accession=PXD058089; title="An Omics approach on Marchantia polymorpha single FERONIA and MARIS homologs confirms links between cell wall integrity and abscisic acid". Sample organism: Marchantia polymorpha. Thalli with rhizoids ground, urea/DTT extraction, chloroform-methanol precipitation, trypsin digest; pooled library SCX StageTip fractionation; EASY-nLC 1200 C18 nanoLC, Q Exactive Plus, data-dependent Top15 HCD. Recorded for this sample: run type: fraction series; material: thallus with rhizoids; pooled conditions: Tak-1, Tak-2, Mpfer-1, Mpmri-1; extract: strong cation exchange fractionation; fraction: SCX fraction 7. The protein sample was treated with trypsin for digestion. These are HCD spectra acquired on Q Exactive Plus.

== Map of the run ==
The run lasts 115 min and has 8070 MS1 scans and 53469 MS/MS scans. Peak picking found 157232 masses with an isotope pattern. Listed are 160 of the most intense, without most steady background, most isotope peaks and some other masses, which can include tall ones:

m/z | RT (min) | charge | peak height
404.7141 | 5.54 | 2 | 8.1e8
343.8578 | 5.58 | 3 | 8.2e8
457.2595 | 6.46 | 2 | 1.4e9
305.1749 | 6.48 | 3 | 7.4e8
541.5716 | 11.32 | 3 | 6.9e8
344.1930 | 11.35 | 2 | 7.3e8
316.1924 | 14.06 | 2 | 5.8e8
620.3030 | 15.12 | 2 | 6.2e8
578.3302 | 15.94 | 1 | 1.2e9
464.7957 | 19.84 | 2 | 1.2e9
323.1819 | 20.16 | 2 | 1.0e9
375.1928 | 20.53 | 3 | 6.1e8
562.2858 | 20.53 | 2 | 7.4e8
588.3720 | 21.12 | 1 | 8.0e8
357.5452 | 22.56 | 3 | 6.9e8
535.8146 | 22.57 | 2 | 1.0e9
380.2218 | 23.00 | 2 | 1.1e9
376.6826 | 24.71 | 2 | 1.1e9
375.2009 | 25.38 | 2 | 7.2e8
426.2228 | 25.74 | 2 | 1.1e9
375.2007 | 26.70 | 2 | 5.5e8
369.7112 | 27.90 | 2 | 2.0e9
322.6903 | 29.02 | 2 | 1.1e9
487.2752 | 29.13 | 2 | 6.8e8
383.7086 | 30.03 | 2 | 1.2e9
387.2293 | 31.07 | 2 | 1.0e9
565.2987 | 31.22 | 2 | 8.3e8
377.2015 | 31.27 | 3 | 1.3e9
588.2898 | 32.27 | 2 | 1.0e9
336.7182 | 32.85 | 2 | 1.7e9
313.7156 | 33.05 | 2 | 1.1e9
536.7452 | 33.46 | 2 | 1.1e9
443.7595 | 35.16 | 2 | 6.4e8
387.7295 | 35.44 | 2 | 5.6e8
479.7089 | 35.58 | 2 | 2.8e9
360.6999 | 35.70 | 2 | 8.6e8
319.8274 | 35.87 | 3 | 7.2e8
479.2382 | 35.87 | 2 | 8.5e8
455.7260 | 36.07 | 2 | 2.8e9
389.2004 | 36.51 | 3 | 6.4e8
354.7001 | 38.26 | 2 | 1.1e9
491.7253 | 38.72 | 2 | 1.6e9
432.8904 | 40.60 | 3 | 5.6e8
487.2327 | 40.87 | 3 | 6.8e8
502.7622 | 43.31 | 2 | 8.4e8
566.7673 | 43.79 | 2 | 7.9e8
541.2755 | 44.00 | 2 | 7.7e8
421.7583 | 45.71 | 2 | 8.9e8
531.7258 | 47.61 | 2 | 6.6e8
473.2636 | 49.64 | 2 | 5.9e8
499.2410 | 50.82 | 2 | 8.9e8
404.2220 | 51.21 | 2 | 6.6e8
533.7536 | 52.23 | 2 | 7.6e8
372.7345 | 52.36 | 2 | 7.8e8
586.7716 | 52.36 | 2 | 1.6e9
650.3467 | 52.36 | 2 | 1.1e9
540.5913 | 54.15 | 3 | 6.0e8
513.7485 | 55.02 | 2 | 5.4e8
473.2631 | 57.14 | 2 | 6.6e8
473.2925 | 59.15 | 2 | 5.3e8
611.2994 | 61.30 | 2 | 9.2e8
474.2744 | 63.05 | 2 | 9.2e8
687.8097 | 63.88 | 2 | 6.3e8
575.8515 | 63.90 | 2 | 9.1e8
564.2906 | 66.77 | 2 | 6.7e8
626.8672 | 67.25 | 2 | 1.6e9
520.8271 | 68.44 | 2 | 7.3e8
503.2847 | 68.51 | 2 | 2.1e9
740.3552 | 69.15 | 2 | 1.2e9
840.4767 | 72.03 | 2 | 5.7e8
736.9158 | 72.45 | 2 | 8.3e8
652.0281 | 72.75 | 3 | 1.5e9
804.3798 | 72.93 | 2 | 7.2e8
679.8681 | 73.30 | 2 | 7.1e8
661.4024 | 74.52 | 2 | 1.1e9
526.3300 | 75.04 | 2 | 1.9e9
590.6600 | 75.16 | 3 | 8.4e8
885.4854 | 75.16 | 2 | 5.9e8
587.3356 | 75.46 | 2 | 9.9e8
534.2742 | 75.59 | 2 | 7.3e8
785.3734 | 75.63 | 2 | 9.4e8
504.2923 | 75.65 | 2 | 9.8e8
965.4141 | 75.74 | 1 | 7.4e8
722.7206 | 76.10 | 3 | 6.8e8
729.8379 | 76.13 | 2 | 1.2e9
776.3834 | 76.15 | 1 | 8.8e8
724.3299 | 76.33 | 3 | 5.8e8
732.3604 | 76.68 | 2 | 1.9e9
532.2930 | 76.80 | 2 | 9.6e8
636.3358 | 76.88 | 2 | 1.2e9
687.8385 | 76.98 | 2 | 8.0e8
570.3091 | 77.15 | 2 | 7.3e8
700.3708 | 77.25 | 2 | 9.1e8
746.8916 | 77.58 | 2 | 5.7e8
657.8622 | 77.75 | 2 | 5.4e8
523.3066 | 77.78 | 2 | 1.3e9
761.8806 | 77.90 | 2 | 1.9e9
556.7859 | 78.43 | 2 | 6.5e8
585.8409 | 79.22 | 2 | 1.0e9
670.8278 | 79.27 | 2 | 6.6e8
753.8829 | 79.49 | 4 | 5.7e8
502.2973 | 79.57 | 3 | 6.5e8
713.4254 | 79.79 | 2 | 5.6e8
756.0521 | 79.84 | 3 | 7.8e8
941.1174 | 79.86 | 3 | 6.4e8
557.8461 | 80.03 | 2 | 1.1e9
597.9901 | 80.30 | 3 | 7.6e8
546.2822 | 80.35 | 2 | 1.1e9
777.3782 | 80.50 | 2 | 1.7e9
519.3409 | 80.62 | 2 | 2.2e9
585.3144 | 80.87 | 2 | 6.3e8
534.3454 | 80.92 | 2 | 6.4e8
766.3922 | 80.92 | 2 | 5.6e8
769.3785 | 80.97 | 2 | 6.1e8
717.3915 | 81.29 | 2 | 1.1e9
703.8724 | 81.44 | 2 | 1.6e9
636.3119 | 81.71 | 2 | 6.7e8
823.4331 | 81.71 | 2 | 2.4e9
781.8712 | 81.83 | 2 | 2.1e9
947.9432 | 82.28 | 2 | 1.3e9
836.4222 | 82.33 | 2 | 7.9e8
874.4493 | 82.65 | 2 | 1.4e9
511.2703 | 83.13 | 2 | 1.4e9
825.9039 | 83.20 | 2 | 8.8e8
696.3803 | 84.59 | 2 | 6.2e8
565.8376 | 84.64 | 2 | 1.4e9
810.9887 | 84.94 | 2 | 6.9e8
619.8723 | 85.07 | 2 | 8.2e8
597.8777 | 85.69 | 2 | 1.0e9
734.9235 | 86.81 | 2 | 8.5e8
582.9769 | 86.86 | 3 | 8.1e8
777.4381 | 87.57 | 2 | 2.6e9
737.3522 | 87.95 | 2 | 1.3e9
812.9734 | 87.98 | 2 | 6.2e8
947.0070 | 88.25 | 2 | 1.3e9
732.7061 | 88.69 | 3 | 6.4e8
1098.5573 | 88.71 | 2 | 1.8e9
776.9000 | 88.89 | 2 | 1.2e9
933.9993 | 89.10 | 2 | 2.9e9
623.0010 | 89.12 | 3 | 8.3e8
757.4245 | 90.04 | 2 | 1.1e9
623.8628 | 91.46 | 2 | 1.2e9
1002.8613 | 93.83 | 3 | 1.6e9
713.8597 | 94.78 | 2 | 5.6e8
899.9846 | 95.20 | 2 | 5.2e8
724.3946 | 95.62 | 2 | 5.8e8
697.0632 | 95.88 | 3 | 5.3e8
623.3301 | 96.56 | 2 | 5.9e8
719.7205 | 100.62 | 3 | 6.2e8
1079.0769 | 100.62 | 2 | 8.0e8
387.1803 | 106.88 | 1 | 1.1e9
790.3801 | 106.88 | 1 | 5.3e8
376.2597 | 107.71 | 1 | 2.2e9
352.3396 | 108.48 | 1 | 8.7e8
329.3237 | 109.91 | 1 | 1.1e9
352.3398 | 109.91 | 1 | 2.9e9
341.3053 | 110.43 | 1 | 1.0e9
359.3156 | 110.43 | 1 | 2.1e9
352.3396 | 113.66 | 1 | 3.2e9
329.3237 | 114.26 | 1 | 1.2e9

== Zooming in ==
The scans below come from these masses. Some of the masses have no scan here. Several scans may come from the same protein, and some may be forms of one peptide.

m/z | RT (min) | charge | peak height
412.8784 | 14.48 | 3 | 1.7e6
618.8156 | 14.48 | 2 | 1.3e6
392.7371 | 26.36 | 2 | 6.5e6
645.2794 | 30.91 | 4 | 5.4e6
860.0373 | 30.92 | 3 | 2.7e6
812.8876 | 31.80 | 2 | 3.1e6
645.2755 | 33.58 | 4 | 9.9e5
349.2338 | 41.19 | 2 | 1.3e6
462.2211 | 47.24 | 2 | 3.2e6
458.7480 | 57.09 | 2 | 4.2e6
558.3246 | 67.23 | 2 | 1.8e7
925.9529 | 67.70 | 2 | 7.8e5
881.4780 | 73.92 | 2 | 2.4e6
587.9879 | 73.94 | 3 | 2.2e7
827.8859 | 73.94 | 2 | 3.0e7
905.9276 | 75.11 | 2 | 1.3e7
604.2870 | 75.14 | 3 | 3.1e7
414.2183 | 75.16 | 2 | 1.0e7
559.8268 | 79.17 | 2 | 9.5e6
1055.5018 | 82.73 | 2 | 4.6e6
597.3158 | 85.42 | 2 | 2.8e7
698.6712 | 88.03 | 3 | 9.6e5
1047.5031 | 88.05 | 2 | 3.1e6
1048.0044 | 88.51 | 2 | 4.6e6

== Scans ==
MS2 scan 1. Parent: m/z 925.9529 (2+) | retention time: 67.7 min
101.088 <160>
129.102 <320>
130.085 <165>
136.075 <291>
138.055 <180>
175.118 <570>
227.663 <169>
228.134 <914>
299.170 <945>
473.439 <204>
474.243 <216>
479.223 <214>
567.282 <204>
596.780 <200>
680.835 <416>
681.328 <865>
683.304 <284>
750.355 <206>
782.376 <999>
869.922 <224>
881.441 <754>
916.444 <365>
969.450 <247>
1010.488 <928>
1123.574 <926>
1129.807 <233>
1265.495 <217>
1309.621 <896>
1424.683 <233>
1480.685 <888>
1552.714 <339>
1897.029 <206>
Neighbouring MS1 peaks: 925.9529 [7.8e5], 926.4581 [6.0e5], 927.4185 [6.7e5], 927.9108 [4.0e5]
Fragment assignments: no assignments
Potential peptides: not identified

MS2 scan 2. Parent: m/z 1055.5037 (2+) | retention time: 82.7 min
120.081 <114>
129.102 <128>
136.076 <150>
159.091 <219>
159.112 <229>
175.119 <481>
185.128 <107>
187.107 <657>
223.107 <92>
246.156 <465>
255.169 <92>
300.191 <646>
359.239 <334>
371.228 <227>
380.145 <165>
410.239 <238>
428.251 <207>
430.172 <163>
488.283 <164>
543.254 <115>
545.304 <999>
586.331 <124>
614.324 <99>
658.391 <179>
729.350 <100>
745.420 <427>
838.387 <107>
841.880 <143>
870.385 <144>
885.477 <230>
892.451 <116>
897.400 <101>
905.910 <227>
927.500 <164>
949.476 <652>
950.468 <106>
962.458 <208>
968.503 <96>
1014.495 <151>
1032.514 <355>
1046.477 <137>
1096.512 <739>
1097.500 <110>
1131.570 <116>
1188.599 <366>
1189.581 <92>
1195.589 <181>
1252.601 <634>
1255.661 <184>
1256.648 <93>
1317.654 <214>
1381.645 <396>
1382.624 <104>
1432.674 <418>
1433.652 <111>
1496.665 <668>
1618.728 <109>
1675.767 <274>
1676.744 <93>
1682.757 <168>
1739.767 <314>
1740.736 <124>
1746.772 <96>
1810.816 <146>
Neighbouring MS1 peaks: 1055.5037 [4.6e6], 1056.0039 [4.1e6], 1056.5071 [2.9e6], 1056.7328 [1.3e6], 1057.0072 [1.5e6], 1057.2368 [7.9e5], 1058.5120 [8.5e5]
Fragment assignments: immonium W 159.091; a2 159.112; y1 175.119; IA internal 185.128; b2 187.107; y2 246.156; b3 300.191; y3 359.239; b4 371.228; b5-H2O 410.239; b5 428.251; AGWD internal 430.172; y4 488.283; y5 545.304; a6 586.331; b6 614.324; y6 658.391; b7 729.350; y7 745.420; y16-CH4SO^2 838.387; y15^2 841.880; y16^2 870.385; y9-CH4SO 885.477; y8 892.451; b9-H2O 897.400; y17^2 905.910; y9 949.476; y18^2 962.458; b10 1014.495; y10-CH4SO 1032.514; y10 1096.512; y12-CH4SO 1188.599; y11 1195.589; y12 1252.601; y13-CH4SO 1317.654; y13 1381.645; y14-CH4SO 1432.674; y14 1496.665; y16-CH4SO 1675.767; y15 1682.757; y16 1739.767; y17 1810.816
Potential peptides:
#1 SVIAGWDEGVM(ox)GM(ox)SIGEIAR | 0.99
From: peptidylprolyl isomerase (AXG93_2752s2110, A0A176VTS5)

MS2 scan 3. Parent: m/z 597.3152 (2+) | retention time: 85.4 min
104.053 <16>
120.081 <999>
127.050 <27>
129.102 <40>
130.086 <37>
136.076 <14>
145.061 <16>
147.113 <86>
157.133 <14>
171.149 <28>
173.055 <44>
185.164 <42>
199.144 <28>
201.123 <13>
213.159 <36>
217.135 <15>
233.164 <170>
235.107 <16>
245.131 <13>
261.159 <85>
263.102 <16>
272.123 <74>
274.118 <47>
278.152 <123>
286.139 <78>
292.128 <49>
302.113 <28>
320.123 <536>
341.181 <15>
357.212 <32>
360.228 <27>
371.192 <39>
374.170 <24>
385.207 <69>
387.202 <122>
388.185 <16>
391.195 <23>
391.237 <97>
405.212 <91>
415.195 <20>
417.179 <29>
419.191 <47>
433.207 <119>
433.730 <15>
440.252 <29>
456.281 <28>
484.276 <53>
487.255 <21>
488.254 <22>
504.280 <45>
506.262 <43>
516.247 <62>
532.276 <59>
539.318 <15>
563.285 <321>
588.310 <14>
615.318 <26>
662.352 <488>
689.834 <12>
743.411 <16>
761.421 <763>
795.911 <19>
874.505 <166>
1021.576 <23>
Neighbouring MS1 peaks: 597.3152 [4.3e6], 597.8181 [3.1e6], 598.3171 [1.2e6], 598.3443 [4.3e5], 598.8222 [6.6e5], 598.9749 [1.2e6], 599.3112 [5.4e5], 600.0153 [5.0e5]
Fragment assignments: immonium M 104.053; immonium F 120.081; y1-H2O 129.102; y1-NH3 130.086; a2 145.061; y1 147.113; VV-CO internal 171.149; b2 173.055; IV-CO internal 185.164; VV internal 199.144; IV internal 213.159; LM-CO internal 217.135; FI-CO internal 233.164; DF-CO internal 235.107; LM internal 245.131; FI internal 261.159; DF internal 263.102; VGD internal 272.123; y2 278.152; GDL internal 286.139; a3 292.128; b3-H2O 302.113; b3 320.123; FIV internal 360.228; VVGD internal 371.192; VGDL internal 385.207; y3 391.237; a4 405.212; b4-H2O 415.195; GDLM internal 417.179; b4 433.207; y4-H2O 488.254; a5 504.280; y4 506.262; b5 532.276; y5 563.285; p-H2O^2 588.310; y6 662.352; y7-H2O 743.411; y7 761.421; y8 874.505; y9 1021.576
Potential peptides:
#1 GDFIVVGDLMK | 0.99
From: DNA damage-binding protein 1 (AXG93_2227s1070, A0A176VZA6)

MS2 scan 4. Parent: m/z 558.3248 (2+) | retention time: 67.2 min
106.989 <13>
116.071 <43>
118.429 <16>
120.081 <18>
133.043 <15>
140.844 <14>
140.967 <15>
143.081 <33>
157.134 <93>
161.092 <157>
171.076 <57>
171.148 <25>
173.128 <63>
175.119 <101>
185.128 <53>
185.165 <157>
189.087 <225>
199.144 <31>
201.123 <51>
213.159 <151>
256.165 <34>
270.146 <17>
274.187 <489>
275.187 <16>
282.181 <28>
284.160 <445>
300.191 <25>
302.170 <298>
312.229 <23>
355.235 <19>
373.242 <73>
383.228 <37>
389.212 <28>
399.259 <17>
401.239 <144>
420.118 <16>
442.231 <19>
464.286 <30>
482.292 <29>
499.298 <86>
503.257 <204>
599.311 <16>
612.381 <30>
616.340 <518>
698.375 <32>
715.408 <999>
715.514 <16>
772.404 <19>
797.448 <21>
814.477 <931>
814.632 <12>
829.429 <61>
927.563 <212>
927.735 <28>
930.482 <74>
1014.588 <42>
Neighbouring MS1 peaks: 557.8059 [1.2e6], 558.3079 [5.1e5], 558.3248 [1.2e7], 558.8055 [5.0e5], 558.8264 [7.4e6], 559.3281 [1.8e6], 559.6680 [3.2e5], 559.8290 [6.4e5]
Fragment assignments: a2 161.092; b2-H2O 171.076; VV-CO internal 171.148; SI-CO internal 173.128; y1 175.119; IV-CO internal 185.165; b2 189.087; VV internal 199.144; SI internal 201.123; IV internal 213.159; y2 274.187; SIV-H2O internal 282.181; b3-H2O 284.160; SIV internal 300.191; b3 302.170; IVV internal 312.229; a4 373.242; b4-H2O 383.228; y3 389.212; SIVV internal 399.259; b4 401.239; VLND internal 442.231; y8^2 464.286; b5-H2O 482.292; y4 503.257; y5-NH3 599.311; y5 616.340; y6 715.408; y7-NH3 797.448; y7 814.477; y8 927.563; y9 1014.588
Potential peptides:
#1 TSIVVLNDVR | 0.99
From: AD domain-containing protein (Mp_1g22920, A0AAF6AT99)
Probable second peptide in the scan: ALTGC(cam)LPNLR (2+, m/z 557.81): b2 185.128; y4 499.298; y5 612.381; y7 829.429; y8 930.482

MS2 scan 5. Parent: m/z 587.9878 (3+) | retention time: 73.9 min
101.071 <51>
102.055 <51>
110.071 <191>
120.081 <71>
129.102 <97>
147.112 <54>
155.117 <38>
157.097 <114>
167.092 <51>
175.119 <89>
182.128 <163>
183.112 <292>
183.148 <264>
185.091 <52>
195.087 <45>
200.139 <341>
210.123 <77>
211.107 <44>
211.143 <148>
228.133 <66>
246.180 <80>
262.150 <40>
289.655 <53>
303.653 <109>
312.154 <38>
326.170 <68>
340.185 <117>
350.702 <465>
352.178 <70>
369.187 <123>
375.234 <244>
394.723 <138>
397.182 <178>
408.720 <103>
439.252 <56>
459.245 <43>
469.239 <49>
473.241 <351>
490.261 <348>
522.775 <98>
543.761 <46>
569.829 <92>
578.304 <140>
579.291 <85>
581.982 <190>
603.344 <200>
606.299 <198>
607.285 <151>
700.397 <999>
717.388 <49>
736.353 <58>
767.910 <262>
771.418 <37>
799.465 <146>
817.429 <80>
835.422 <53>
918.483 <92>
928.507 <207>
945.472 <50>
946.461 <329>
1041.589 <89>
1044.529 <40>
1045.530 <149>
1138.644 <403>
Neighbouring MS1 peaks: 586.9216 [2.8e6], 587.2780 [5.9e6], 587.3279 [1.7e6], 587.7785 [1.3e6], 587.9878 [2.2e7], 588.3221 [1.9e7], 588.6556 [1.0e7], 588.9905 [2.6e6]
Fragment assignments: a1 101.071; immonium E 102.055; immonium H 110.071; GH-CO internal 167.092; y1 175.119; PL-CO internal 183.148; GH internal 195.087; a2 200.139; b2-H2O 210.123; b2-NH3 211.107; PL internal 211.143; b2 228.133; y2 262.150; b6-H2O^2 303.653; b3-NH3 312.154; EVP internal 326.170; PLE internal 340.185; y6^2 350.702; b7-H2O^2 352.178; y3 375.234; TTGH internal 397.182; b8-H2O^2 408.720; PLEV internal 439.252; b5-H2O 469.239; y4 490.261; b10-H2O^2 522.775; y10^2 569.829; p-H2O^3 581.982; y5 603.344; b6-H2O 606.299; b6-NH3 607.285; y6 700.397; y13^2 717.388; y14^2 767.910; y7 799.465; y8 928.507; b9-H2O 945.472; b9-NH3 946.461; y9 1041.589; b10-NH3 1045.530; y10 1138.644
Potential peptides:
#1 QVTTGHPLEVPIDISR | 0.99
From: RCC1-like domain-containing protein (AXG93_1765s1010, A0A176VGA7)

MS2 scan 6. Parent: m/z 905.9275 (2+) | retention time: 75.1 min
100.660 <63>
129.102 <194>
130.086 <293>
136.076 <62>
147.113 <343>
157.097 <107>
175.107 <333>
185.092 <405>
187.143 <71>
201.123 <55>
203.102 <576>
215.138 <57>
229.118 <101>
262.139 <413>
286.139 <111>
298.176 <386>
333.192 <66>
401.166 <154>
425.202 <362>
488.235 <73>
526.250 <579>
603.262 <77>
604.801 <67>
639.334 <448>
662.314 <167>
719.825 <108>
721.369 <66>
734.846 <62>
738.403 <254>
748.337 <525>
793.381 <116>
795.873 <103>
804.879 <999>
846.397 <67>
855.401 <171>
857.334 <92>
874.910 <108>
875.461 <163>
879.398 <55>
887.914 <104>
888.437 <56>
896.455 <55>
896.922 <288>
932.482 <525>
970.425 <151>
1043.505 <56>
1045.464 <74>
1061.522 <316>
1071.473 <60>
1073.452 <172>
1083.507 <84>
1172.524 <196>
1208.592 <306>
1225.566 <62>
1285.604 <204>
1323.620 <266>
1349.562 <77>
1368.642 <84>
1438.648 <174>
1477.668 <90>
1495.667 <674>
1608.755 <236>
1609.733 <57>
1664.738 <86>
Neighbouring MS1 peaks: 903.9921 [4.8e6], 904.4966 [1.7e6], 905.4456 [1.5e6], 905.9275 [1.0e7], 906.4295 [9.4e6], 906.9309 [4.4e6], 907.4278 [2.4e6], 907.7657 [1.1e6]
Fragment assignments: y1-H2O 129.102; y1-NH3 130.086; immonium Y 136.076; y1 147.113; a2 175.107; b2-H2O 185.092; TL-CO internal 187.143; b2 203.102; TL internal 215.138; y2 262.139; LGD internal 286.139; b3-H2O 298.176; LGDD internal 401.166; y3 425.202; b5 488.235; y4 526.250; b6 603.262; y10^2 604.801; y5 639.334; y11^2 662.314; y12^2 719.825; y6-NH3 721.369; y6 738.403; y13^2 748.337; y14-H2O^2 795.873; y14^2 804.879; y15-H2O^2 846.397; y15^2 855.401; y7 875.461; p-H2O^2 896.922; y8 932.482; y9-H2O 1043.505; y9 1061.522; b10 1073.452; b11 1172.524; y10 1208.592; b12 1285.604; y11 1323.620; b13-H2O 1368.642; y12 1438.648; y13-H2O 1477.668; y13 1495.667; y14 1608.755; b15 1664.738
Potential peptides:
#1 TTLGDDFEGHVLTYDK | 0.99
From: AD domain-containing protein (Mp_1g22920, A0AAF6AT99)

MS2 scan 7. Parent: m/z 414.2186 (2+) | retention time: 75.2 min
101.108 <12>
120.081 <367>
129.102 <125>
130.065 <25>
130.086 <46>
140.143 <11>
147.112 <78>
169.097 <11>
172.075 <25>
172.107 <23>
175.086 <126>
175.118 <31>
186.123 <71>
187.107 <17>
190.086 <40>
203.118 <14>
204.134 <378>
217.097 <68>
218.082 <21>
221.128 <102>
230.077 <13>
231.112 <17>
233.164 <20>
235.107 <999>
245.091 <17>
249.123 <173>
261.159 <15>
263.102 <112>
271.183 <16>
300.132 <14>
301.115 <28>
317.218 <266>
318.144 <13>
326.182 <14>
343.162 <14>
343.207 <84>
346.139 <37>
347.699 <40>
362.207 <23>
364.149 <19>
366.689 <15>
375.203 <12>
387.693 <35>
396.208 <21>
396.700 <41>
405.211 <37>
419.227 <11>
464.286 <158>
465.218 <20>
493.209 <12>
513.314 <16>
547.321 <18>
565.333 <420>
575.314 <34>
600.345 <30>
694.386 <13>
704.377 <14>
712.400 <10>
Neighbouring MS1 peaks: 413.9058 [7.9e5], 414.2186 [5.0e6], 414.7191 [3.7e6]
Fragment assignments: immonium K 101.108; immonium F 120.081; y1-H2O 129.102; y1-NH3 130.086; y1 147.112; y2-H2O 186.123; y2-NH3 187.107; y2 204.134; FT-CO internal 221.128; FT-H2O internal 231.112; FL-CO internal 233.164; a2 235.107; b2-H2O 245.091; FT internal 249.123; FL internal 261.159; b2 263.102; y3 317.218; b3-H2O 346.139; y6-H2O^2 347.699; TFL internal 362.207; b3 364.149; p-H2O^2 405.211; TFLG internal 419.227; y4 464.286; b4-H2O 493.209; y5-H2O 547.321; y5 565.333; y6-H2O 694.386; y6 712.400
Potential peptides:
#1 DFTFLGK | 0.99
From: AD domain-containing protein (Mp_1g22920, A0AAF6AT99)

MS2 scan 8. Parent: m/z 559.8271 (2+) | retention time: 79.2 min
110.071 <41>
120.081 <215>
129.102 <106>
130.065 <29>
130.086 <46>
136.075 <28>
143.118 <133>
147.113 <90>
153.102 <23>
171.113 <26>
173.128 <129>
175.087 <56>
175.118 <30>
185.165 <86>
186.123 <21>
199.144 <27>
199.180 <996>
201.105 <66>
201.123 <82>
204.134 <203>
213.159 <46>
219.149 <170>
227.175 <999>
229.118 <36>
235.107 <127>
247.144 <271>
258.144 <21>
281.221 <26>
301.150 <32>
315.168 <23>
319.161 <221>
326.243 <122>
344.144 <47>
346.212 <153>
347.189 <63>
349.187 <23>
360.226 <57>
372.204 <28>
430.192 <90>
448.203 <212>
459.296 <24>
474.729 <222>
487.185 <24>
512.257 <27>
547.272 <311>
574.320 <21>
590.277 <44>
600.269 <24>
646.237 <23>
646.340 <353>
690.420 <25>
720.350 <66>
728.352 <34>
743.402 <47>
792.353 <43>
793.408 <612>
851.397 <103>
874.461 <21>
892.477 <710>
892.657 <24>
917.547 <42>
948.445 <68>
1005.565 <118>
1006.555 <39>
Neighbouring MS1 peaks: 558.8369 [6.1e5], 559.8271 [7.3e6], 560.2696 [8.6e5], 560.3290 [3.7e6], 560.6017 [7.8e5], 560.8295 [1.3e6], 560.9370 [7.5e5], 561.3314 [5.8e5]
Fragment assignments: immonium F 120.081; y1-H2O 129.102; y1-NH3 130.086; y1 147.113; LV-CO internal 185.165; y2-H2O 186.123; VV internal 199.144; a2 199.180; VE-CO internal 201.123; y2 204.134; LV internal 213.159; VF-CO internal 219.149; b2 227.175; VE internal 229.118; VF internal 247.144; y3-H2O 301.150; y3 319.161; b3 326.243; VED internal 344.144; VFV internal 346.212; LVF internal 360.226; y4-H2O 430.192; y4 448.203; LVFV internal 459.296; y5 547.272; y6 646.340; y7 793.408; y8-H2O 874.461; y8 892.477; y9 1005.565
Potential peptides:
#1 ILVFVVEDGK | 0.99
From: DNA damage-binding protein 1 (AXG93_2227s1070, A0A176VZA6)

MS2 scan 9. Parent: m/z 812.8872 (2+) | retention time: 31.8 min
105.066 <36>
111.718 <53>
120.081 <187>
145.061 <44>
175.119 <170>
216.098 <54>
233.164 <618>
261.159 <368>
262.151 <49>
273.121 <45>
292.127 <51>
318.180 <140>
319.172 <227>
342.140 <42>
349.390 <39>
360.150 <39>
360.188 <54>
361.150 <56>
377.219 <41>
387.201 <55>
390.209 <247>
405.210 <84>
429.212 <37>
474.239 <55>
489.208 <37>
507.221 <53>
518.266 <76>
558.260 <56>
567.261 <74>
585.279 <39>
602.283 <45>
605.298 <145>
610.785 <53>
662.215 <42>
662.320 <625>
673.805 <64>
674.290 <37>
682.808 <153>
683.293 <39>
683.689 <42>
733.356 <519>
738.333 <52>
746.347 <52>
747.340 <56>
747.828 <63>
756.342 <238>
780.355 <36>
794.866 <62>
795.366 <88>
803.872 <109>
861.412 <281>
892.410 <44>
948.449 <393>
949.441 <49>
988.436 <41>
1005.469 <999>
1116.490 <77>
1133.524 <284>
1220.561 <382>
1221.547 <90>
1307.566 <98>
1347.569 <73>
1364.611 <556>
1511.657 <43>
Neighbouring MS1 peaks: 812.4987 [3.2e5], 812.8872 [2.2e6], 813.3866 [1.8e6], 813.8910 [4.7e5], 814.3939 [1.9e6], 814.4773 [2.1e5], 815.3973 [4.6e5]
Fragment assignments: immonium F 120.081; GS internal 145.061; y1 175.119; SQ internal 216.098; a2 233.164; b2 261.159; y2 262.151; SQG internal 273.121; FGS internal 292.127; b3 318.180; y3 319.172; GSSQ internal 360.150; a4 377.219; b4-H2O 387.201; y4 390.209; b4 405.210; b5-H2O 474.239; y5 518.266; y12-H2O^2 558.260; y12^2 567.261; y6 605.298; y13^2 610.785; y7 662.320; y15-H2O^2 673.805; y15-NH3^2 674.290; y15^2 682.808; y8 733.356; b8-H2O 746.347; y16-NH3^2 747.828; y16^2 756.342; p-H2O^2 803.872; y9 861.412; b9 892.410; y10 948.449; y11-NH3 988.436; y11 1005.469; y12-NH3 1116.490; y12 1133.524; y13 1220.561; y15-NH3 1347.569; y15 1364.611
Potential peptides:
#1 IFGSSQGSQAGSQAGSR | 0.99
From: SGTA homodimerisation domain-containing protein (AXG93_4201s1490, A0A176WB28)

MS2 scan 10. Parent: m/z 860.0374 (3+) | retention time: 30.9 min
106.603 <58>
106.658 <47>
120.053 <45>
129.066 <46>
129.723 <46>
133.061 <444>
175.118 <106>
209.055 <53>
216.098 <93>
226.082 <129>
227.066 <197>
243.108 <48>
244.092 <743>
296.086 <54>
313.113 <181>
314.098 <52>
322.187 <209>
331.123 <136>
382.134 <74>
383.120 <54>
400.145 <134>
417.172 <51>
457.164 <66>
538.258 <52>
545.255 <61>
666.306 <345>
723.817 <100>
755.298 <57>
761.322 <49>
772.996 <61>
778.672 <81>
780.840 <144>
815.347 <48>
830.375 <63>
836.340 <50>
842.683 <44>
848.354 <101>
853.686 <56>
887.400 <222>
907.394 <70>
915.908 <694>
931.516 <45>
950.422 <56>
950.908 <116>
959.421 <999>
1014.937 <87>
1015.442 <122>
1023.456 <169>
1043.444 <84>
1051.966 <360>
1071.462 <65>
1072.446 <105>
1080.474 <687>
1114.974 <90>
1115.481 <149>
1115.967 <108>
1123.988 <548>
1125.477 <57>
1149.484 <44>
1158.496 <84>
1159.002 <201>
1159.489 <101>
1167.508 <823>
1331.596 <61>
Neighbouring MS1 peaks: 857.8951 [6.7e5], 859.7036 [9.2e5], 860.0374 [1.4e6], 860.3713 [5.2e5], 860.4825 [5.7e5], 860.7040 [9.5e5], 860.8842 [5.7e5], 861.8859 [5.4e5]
Fragment assignments: GA internal 129.066; y1 175.118; a2 216.098; b2-H2O 226.082; b2-NH3 227.066; GGQ internal 243.108; b2 244.092; b3-H2O 313.113; b3-NH3 314.098; y2 322.187; b3 331.123; b4-H2O 400.145; b5-H2O 457.164; y4 538.258; y8^2 545.255; y11^2 666.306; y12^2 723.817; y23^3 778.672; y13^2 780.840; y14^2 830.375; y16^2 887.400; y17-NH3^2 907.394; y17^2 915.908; y18-H2O^2 950.422; y18-NH3^2 950.908; y18^2 959.421; y19-NH3^2 1014.937; y19-NH3^2 M+1 1015.442; y19^2 1023.456; y20-NH3^2 1043.444; y20^2 1051.966; y21-H2O^2 1071.462; y21^2 1080.474; y22-H2O^2 1114.974; y22-NH3^2 1115.481; y22^2 1123.988; y23-H2O^2 1158.496; y23-NH3^2 1159.002; y23^2 1167.508; y11 1331.596
Potential peptides:
#1 DQSSGGQSGGGVNDNGAHREESEFR as its M+1 isotope | 0.99
From: SGTA homodimerisation domain-containing protein (AXG93_4201s1490, A0A176WB28)

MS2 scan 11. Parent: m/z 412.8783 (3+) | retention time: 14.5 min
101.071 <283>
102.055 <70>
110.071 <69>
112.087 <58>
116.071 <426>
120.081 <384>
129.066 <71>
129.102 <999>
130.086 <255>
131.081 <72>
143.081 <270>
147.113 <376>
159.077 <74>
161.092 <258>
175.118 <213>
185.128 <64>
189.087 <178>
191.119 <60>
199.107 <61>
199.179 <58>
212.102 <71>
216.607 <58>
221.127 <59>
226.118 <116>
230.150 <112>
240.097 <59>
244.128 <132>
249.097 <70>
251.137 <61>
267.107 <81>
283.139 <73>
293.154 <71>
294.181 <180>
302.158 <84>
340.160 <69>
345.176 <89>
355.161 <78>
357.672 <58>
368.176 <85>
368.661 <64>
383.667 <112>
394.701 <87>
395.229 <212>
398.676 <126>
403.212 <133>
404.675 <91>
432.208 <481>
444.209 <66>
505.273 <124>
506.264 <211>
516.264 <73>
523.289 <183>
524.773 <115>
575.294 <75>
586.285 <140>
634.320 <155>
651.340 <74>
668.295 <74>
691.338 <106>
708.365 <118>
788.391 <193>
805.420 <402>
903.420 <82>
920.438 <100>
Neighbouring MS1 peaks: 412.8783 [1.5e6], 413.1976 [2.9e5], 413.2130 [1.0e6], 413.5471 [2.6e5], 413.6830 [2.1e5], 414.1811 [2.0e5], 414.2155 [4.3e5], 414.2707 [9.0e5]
Fragment assignments: immonium Q 101.071; immonium F 120.081; y1-H2O 129.102; y1-NH3 130.086; y1 147.113; a2 161.092; b2 189.087; b4^2 216.607; TK internal 230.150; KD internal 244.128; PGQ internal 283.139; y2 294.181; TKD internal 345.176; b7^2 357.672; y7-NH3^2 394.701; y3 395.229; y7^2 403.212; b4 432.208; y4-H2O 505.273; y4-NH3 506.264; y9-NH3^2 516.264; y4 523.289; y9^2 524.773; y10^2 575.294; b6 586.285; y5-NH3 634.320; y5 651.340; y6-NH3 691.338; y6 708.365; y7-NH3 788.391; y7 805.420; y8-NH3 903.420; y8 920.438
Potential peptides:
#1 STKDPGQQTFK | 0.99
From: peptidylprolyl isomerase (AXG93_2752s2110, A0A176VTS5)

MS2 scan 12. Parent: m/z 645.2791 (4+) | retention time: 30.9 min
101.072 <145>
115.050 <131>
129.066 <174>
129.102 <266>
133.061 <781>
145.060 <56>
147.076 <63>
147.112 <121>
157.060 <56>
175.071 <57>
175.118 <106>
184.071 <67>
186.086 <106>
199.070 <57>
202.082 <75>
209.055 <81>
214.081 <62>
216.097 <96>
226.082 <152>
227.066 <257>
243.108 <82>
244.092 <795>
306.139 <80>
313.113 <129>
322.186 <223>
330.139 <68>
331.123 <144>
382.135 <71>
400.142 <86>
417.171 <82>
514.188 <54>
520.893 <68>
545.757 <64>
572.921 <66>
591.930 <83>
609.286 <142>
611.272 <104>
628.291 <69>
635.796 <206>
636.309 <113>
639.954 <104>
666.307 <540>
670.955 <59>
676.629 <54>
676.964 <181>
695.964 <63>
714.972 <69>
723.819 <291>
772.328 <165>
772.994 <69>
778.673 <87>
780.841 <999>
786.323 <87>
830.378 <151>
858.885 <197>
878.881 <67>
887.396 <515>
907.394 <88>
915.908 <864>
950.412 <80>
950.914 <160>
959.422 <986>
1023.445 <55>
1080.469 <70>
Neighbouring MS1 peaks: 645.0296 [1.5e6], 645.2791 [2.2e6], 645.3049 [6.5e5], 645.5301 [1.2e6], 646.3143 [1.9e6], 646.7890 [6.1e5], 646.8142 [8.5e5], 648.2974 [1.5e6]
Fragment assignments: immonium Q 101.072; GG internal 115.050; GA internal 129.066; SG internal 145.060; SS-CO internal 147.076; SS-H2O internal 157.060; SS internal 175.071; y1 175.118; SGG-H2O internal 184.071; GQ internal 186.086; SGG internal 202.082; a2 216.097; b2-H2O 226.082; b2-NH3 227.066; GGQ internal 243.108; b2 244.092; b3-H2O 313.113; y2 322.186; SGGQ internal 330.139; b3 331.123; b4-H2O 400.142; b6-H2O 514.188; y13^3 520.893; y15^3 572.921; y16^3 591.930; y10^2 609.286; y18^3 639.954; y11^2 666.307; y12^2 723.819; y13-NH3^2 772.328; y23^3 778.673; y13^2 780.841; y14^2 830.378; y15^2 858.885; y16-NH3^2 878.881; y16^2 887.396; y17-NH3^2 907.394; y17^2 915.908; y18-H2O^2 950.412; y18-NH3^2 950.914; y18^2 959.422; y19^2 1023.445; y21^2 1080.469
Potential peptides:
#1 DQSSGGQSGGGVNDNGAHREESEFR as its M+1 isotope | 0.99
From: SGTA homodimerisation domain-containing protein (AXG93_4201s1490, A0A176WB28)

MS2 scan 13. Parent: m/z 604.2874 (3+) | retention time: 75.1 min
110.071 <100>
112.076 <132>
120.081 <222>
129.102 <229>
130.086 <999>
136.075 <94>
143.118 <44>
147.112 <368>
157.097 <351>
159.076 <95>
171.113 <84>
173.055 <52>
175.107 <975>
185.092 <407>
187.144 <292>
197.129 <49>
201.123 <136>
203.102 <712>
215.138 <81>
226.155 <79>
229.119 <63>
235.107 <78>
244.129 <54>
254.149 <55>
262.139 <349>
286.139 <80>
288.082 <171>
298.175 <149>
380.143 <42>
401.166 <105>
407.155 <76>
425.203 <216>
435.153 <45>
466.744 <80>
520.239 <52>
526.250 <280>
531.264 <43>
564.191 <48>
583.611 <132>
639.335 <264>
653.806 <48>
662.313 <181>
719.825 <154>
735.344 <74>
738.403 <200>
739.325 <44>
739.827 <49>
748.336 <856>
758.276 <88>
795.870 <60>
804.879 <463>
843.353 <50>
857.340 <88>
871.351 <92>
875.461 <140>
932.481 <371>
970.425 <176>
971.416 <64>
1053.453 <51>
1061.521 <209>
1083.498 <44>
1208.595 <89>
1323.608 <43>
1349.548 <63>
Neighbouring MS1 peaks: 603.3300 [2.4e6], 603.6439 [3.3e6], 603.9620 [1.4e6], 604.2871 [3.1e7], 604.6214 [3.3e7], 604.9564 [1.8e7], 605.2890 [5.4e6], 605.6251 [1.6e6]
The same neutral mass as scan 6, in a different charge state and at about the same time. Recurring here: that scan's y8, y9, y10, y11, y11^2, y12^2, y13^2 and y14^2.
Fragment assignments: immonium H 110.071; immonium F 120.081; y1-H2O 129.102; y1-NH3 130.086; immonium Y 136.075; LG-CO internal 143.118; y1 147.112; LG internal 171.113; GD internal 173.055; a2 175.107; b2-H2O 185.092; TL-CO internal 187.144; TL-H2O internal 197.129; b2 203.102; TL internal 215.138; y2-H2O 244.129; y2 262.139; LGD internal 286.139; GDD internal 288.082; b3-H2O 298.175; TYD internal 380.143; LGDD internal 401.166; y3 425.203; GDDF internal 435.153; y8^2 466.744; y4 526.250; y9^2 531.264; y5 639.335; y11^2 662.313; y12^2 719.825; y6 738.403; y13-H2O^2 739.325; y13-NH3^2 739.827; y13^2 748.336; y14-H2O^2 795.870; y14^2 804.879; y7 875.461; y8 932.481; y9 1061.521; y10 1208.595; y11 1323.608
Potential peptides:
#1 TTLGDDFEGHVLTYDK | 0.99
From: AD domain-containing protein (Mp_1g22920, A0AAF6AT99)

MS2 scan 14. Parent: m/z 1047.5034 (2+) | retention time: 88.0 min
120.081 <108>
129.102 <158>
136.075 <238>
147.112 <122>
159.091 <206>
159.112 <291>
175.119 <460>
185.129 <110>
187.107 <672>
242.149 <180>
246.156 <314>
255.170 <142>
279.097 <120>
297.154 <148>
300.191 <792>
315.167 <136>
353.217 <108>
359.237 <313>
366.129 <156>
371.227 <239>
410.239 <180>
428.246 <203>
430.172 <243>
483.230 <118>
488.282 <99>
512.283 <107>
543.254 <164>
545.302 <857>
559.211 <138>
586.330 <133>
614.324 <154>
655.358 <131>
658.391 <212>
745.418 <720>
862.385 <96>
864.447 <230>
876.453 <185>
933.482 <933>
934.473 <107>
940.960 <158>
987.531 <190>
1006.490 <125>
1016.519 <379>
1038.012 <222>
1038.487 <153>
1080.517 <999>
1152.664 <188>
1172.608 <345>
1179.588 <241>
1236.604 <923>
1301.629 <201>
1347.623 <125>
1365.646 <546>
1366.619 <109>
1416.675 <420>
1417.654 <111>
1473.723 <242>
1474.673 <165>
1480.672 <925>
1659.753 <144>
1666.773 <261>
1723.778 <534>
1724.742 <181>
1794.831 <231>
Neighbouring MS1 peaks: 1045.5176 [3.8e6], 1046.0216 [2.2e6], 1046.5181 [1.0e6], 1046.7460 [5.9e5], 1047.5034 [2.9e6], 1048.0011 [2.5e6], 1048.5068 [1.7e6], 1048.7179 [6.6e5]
Relative to scan 2, this peptide measures about 16.00 Da lighter. Recurring here: scan 2's b6, y1, y2, y3, y4, y5, y6 and y7. Shifted by that mass: scan 2's y8 to 876.453, y9 to 933.482, y10 to 1080.517, y11 to 1179.588, y12 to 1236.604.
Fragment assignments: immonium W 159.091; a2 159.112; y1 175.119; IA internal 185.129; b2 187.107; IAG internal 242.149; y2 246.156; b3 300.191; b4-H2O 353.217; y3 359.237; b4 371.227; b5-H2O 410.239; b5 428.246; AGWD internal 430.172; y4 488.282; y5 545.302; a6 586.330; b6 614.324; y6 658.391; y7 745.418; y16^2 862.385; y8 876.453; y9 933.482; y10-CH4SO 1016.519; p-H2O^2 1038.487; y10 1080.517; y12-CH4SO 1172.608; y11 1179.588; y12 1236.604; y13-H2O 1347.623; y13 1365.646; y14-CH4SO 1416.675; y14 1480.672; y15 1666.773; y16 1723.778; y17 1794.831
Potential peptides:
#1 SVIAGWDEGVM(ox)GMSIGEIAR | 0.99
From: peptidylprolyl isomerase (AXG93_2752s2110, A0A176VTS5)

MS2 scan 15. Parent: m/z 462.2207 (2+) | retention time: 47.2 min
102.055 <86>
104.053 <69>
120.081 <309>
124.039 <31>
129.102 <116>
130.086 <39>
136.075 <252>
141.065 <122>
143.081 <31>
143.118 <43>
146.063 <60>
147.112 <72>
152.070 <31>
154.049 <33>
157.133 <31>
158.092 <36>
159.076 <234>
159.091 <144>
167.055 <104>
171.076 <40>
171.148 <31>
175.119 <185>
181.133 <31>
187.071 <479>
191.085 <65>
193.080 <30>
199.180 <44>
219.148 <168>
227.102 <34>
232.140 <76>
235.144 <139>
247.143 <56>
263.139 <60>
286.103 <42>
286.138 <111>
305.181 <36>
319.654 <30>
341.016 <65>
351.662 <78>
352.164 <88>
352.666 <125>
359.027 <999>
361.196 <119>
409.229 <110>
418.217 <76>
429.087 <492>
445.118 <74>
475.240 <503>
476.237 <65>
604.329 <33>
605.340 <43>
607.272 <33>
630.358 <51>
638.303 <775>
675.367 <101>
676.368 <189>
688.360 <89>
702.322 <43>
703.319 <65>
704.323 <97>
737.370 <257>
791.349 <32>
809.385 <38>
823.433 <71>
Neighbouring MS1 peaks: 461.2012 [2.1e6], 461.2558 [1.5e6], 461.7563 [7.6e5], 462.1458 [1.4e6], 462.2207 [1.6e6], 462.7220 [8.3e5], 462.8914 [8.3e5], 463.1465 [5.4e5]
Fragment assignments: immonium E 102.055; immonium Y 136.075; y1-NH3 158.092; a2 159.076; immonium W 159.091; y1 175.119; b2 187.071; y2 232.140; b3 286.138; y5^2 319.654; y3 418.217; y4 475.240; y5 638.303; y6 737.370
Potential peptides:
#1 GEVYGWGR | 0.99
From: RCC1-like domain-containing protein (AXG93_1765s1010, A0A176VGA7)

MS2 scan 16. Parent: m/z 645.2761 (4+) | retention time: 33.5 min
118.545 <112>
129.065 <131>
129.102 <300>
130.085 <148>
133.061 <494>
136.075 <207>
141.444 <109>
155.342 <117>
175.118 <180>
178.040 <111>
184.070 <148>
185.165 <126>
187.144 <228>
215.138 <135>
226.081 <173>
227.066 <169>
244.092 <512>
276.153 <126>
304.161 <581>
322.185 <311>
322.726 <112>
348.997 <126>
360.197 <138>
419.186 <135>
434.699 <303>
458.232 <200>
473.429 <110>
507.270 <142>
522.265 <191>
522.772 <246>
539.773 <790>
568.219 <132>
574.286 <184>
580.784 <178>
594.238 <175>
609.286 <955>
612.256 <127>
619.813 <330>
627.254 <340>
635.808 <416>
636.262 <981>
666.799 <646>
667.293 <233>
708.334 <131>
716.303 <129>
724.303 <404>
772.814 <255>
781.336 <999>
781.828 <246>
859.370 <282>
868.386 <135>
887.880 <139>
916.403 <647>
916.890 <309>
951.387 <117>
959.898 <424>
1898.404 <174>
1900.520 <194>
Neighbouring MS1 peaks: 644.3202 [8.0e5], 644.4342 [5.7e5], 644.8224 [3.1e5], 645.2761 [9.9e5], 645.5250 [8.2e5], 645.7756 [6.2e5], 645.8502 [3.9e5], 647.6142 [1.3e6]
Fragment assignments: GA internal 129.065; y1 175.118; b2-H2O 226.081; b2-NH3 227.066; b2 244.092; y2 322.185; y9^2 580.784; y10^2 609.286; y11^2 666.799; y5 667.293; y12^2 724.303; y13-NH3^2 772.814; y13^2 781.336; y15^2 859.370; y16^2 887.880; y17^2 916.403; y18-NH3^2 951.387; y18^2 959.898
Potential peptides:
#1 DQSSGGQSGGGVNDN(deam)GAHREESEFR | 0.98
From: SGTA homodimerisation domain-containing protein (AXG93_4201s1490, A0A176WB28)

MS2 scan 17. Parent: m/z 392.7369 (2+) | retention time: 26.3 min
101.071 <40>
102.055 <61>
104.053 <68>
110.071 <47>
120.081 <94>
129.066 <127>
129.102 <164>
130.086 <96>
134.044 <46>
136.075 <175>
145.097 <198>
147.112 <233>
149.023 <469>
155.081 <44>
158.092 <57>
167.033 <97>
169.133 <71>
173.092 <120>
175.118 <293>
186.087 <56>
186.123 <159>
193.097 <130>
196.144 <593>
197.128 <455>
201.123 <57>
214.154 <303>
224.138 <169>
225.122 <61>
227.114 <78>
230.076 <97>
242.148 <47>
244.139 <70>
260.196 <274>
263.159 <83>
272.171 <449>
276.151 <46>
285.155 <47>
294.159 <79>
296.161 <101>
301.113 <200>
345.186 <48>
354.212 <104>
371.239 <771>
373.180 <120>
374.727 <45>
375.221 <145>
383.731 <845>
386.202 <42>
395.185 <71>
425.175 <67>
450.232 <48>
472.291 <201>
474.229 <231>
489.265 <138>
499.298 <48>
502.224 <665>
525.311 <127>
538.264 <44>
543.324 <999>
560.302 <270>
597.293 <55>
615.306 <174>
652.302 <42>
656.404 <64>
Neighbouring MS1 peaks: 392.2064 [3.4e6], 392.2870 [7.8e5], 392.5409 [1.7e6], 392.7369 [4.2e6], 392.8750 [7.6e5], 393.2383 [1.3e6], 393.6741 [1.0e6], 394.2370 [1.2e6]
Fragment assignments: a1 101.071; AT-CO internal 145.097; AT-H2O internal 155.081; y1-NH3 158.092; PV-CO internal 169.133; AT internal 173.092; y1 175.118; PV internal 197.128; a2 214.154; b2-H2O 224.138; b2-NH3 225.122; b2 242.148; y5-H2O^2 263.159; y5^2 272.171; b3-NH3 296.161; y3-NH3 354.212; y3 371.239; p-H2O^2 383.731; y4 472.291; y5-H2O 525.311; y5 543.324; y6 656.404
Potential peptides:
#1 QIATPVR | 0.99
From: RCC1-like domain-containing protein (AXG93_1765s1010, A0A176VGA7)
Probable second peptide in the scan: SREEIANDIK (3+, m/z 392.21): y1 147.112; b2 244.139; y2 260.196; b3 373.180; y3 375.221; y4 489.265; b4 502.224; y5 560.302; b5 615.306

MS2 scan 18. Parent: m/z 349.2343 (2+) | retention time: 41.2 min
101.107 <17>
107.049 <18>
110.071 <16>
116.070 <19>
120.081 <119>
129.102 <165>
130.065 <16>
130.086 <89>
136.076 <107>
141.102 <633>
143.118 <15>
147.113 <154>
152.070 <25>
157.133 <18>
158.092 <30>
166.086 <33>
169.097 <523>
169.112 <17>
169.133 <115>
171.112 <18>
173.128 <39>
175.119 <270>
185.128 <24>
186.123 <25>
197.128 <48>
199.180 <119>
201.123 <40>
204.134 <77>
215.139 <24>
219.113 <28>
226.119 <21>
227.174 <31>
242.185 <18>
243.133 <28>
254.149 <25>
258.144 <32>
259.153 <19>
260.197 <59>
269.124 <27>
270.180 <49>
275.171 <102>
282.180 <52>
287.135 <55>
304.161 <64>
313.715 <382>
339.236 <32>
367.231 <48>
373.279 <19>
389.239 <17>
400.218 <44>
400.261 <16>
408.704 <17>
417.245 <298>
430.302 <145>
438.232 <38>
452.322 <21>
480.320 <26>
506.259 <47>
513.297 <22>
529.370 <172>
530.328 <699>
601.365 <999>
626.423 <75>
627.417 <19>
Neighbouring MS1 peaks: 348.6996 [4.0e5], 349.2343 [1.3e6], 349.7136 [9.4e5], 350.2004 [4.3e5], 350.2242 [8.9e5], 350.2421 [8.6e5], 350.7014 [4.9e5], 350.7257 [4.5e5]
Fragment assignments: immonium K 101.107; y1-H2O 129.102; y1-NH3 130.086; a2 141.102; y1 147.113; b2 169.097; y2-H2O 242.185; PVG internal 254.149; y2 260.197; VGL internal 270.180; y6^2 313.715; PVGL internal 367.231; y3 373.279; y4 430.302; PVGLL internal 480.320; y5 529.370; y6 626.423
Potential peptides:
#1 APVGLLK | 0.95
From: AP2/ERF domain-containing protein (Mp_5g10280, A0AAF6BGW2)

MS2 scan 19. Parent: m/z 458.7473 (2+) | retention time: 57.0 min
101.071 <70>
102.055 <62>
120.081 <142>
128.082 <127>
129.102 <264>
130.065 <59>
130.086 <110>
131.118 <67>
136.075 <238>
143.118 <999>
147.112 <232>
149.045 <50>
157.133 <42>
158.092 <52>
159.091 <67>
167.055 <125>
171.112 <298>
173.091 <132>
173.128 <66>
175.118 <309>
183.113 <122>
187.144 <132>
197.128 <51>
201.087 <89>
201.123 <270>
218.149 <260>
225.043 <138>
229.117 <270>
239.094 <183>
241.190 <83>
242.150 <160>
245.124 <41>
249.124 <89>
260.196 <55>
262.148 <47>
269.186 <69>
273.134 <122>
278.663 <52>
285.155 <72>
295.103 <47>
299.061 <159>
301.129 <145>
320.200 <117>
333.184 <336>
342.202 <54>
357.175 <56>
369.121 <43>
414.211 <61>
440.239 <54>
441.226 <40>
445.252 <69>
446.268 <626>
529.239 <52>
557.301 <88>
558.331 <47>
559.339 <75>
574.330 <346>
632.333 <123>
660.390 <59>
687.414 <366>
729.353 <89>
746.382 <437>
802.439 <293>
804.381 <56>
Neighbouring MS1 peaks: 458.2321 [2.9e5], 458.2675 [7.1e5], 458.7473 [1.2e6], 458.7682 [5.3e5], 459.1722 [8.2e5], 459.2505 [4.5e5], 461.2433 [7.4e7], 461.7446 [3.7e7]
Fragment assignments: y1-H2O 129.102; y1-NH3 130.086; a2 143.118; y1 147.112; immonium W 159.091; b2 171.112; y2-NH3 201.123; y2 218.149; b3 285.155; NWL internal 414.211; NWLD internal 529.239; y5 632.333; y6-NH3 729.353; y6 746.382
Potential peptides:
#1 AVNWLDAK | 0.85
From: Trafficking protein particle complex subunit 8 (Mp_6g07480, A0AAF6BPJ2)
Probable second peptide in the scan: LDLQIASR (2+, m/z 458.27): y1 175.118; b2 229.117; y2 262.148; b3 342.202; y4 446.268; y5 574.330; y6 687.414; y7 802.439

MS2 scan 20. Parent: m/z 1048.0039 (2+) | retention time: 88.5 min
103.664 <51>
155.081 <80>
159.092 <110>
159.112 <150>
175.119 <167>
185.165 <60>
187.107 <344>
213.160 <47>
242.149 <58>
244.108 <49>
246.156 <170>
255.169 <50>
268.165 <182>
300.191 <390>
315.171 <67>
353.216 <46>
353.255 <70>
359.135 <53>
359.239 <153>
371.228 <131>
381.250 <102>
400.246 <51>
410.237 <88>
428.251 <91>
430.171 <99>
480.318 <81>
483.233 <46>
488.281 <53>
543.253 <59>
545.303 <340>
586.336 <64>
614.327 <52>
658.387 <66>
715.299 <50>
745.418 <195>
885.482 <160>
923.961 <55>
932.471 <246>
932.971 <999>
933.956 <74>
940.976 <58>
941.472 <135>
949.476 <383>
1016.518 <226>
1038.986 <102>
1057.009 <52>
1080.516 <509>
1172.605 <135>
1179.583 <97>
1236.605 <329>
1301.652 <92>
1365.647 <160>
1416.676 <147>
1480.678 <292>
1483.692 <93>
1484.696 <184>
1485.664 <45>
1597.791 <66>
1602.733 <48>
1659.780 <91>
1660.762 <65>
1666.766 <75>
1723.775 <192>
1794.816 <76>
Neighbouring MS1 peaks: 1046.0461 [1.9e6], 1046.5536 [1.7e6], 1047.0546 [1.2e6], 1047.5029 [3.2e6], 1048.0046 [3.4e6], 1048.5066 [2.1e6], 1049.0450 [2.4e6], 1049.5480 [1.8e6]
Fragment assignments: immonium W 159.092; a2 159.112; y1 175.119; VI-CO internal 185.165; b2 187.107; VI internal 213.160; IAG internal 242.149; GW internal 244.108; y2 246.156; b3 300.191; b4-H2O 353.216; GWD internal 359.135; y3 359.239; b4 371.228; b5-H2O 410.237; b5 428.251; AGWD internal 430.171; y4 488.281; y5 545.303; a6 586.336; b6 614.327; y6 658.387; y7 745.418; y9-CH4SO 885.482; y9 949.476; y10-CH4SO 1016.518; p-NH3^2 1038.986; y10 1080.516; y12-CH4SO 1172.605; y11 1179.583; y12 1236.605; y13-CH4SO 1301.652; y13 1365.647; y14-CH4SO 1416.676; y14 1480.678; y16-CH4SO 1659.780; y15 1666.766; y16 1723.775; y17 1794.816
Potential peptides:
#1 SVIAGWDEGVMGM(ox)SIGEIAR as its M+1 isotope | 0.99
From: peptidylprolyl isomerase (AXG93_2752s2110, A0A176VTS5)

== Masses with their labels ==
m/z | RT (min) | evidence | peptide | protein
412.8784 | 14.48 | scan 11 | STKDPGQQTFK | peptidylprolyl isomerase (A0A176VTS5)
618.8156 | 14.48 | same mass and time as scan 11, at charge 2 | STKDPGQQTFK | peptidylprolyl isomerase (A0A176VTS5)
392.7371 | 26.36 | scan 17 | QIATPVR | RCC1-like domain-containing protein (A0A176VGA7)
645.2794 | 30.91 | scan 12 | DQSSGGQSGGGVNDNGAHREESEFR as its M+1 isotope | SGTA homodimerisation domain-containing protein (A0A176WB28)
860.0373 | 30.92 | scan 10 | DQSSGGQSGGGVNDNGAHREESEFR as its M+1 isotope | SGTA homodimerisation domain-containing protein (A0A176WB28)
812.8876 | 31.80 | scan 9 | IFGSSQGSQAGSQAGSR | SGTA homodimerisation domain-containing protein (A0A176WB28)
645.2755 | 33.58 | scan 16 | DQSSGGQSGGGVNDN(deam)GAHREESEFR | SGTA homodimerisation domain-containing protein (A0A176WB28)
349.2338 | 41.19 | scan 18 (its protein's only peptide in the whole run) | APVGLLK | AP2/ERF domain-containing protein (A0AAF6BGW2) (rests on one peptide)
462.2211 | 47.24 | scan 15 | GEVYGWGR | RCC1-like domain-containing protein (A0A176VGA7)
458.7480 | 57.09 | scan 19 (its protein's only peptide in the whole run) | AVNWLDAK | Trafficking protein particle complex subunit 8 (A0AAF6BPJ2) (rests on one peptide)
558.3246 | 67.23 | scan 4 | TSIVVLNDVR | AD domain-containing protein (A0AAF6AT99)
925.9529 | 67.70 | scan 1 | unassigned | -
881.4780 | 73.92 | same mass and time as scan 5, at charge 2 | QVTTGHPLEVPIDISR | RCC1-like domain-containing protein (A0A176VGA7)
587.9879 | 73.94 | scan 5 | QVTTGHPLEVPIDISR | RCC1-like domain-containing protein (A0A176VGA7)
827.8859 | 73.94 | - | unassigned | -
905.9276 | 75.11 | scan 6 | TTLGDDFEGHVLTYDK | AD domain-containing protein (A0AAF6AT99)
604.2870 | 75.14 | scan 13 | TTLGDDFEGHVLTYDK | AD domain-containing protein (A0AAF6AT99)
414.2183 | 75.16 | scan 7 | DFTFLGK | AD domain-containing protein (A0AAF6AT99)
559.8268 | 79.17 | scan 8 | ILVFVVEDGK | DNA damage-binding protein 1 (A0A176VZA6)
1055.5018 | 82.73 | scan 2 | SVIAGWDEGVM(ox)GM(ox)SIGEIAR | peptidylprolyl isomerase (A0A176VTS5)
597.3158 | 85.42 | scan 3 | GDFIVVGDLMK | DNA damage-binding protein 1 (A0A176VZA6)
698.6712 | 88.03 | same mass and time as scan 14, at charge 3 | SVIAGWDEGVM(ox)GMSIGEIAR | peptidylprolyl isomerase (A0A176VTS5)
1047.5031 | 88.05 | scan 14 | SVIAGWDEGVM(ox)GMSIGEIAR | peptidylprolyl isomerase (A0A176VTS5)
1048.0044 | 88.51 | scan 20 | SVIAGWDEGVMGM(ox)SIGEIAR as its M+1 isotope | peptidylprolyl isomerase (A0A176VTS5)

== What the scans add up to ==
- Scans 2, 11, 14 and 20: 2 peptides of peptidylprolyl isomerase (AXG93_2752s2110, A0A176VTS5). These scans cover residues 41-51 and 58-77 of its 317 residues.
- Scans 3 and 8: 2 peptides of DNA damage-binding protein 1 (AXG93_2227s1070, A0A176VZA6). These scans cover residues 753-762 and 827-837 of its 1251 residues.
- Scans 4, 6, 7 and 13: 3 peptides of AD domain-containing protein (Mp_1g22920, A0AAF6AT99). These scans cover residues 20-35, 64-70 and 131-140 of its 178 residues.
- Scans 5, 15 and 17: 3 peptides of RCC1-like domain-containing protein (AXG93_1765s1010, A0A176VGA7). These scans cover residues 273-279, 355-362 and 426-441 of its 504 residues.
- Scans 9, 10, 12 and 16: 2 peptides of SGTA homodimerisation domain-containing protein (AXG93_4201s1490, A0A176WB28). These scans cover residues 367-391 and 415-431 of its 462 residues.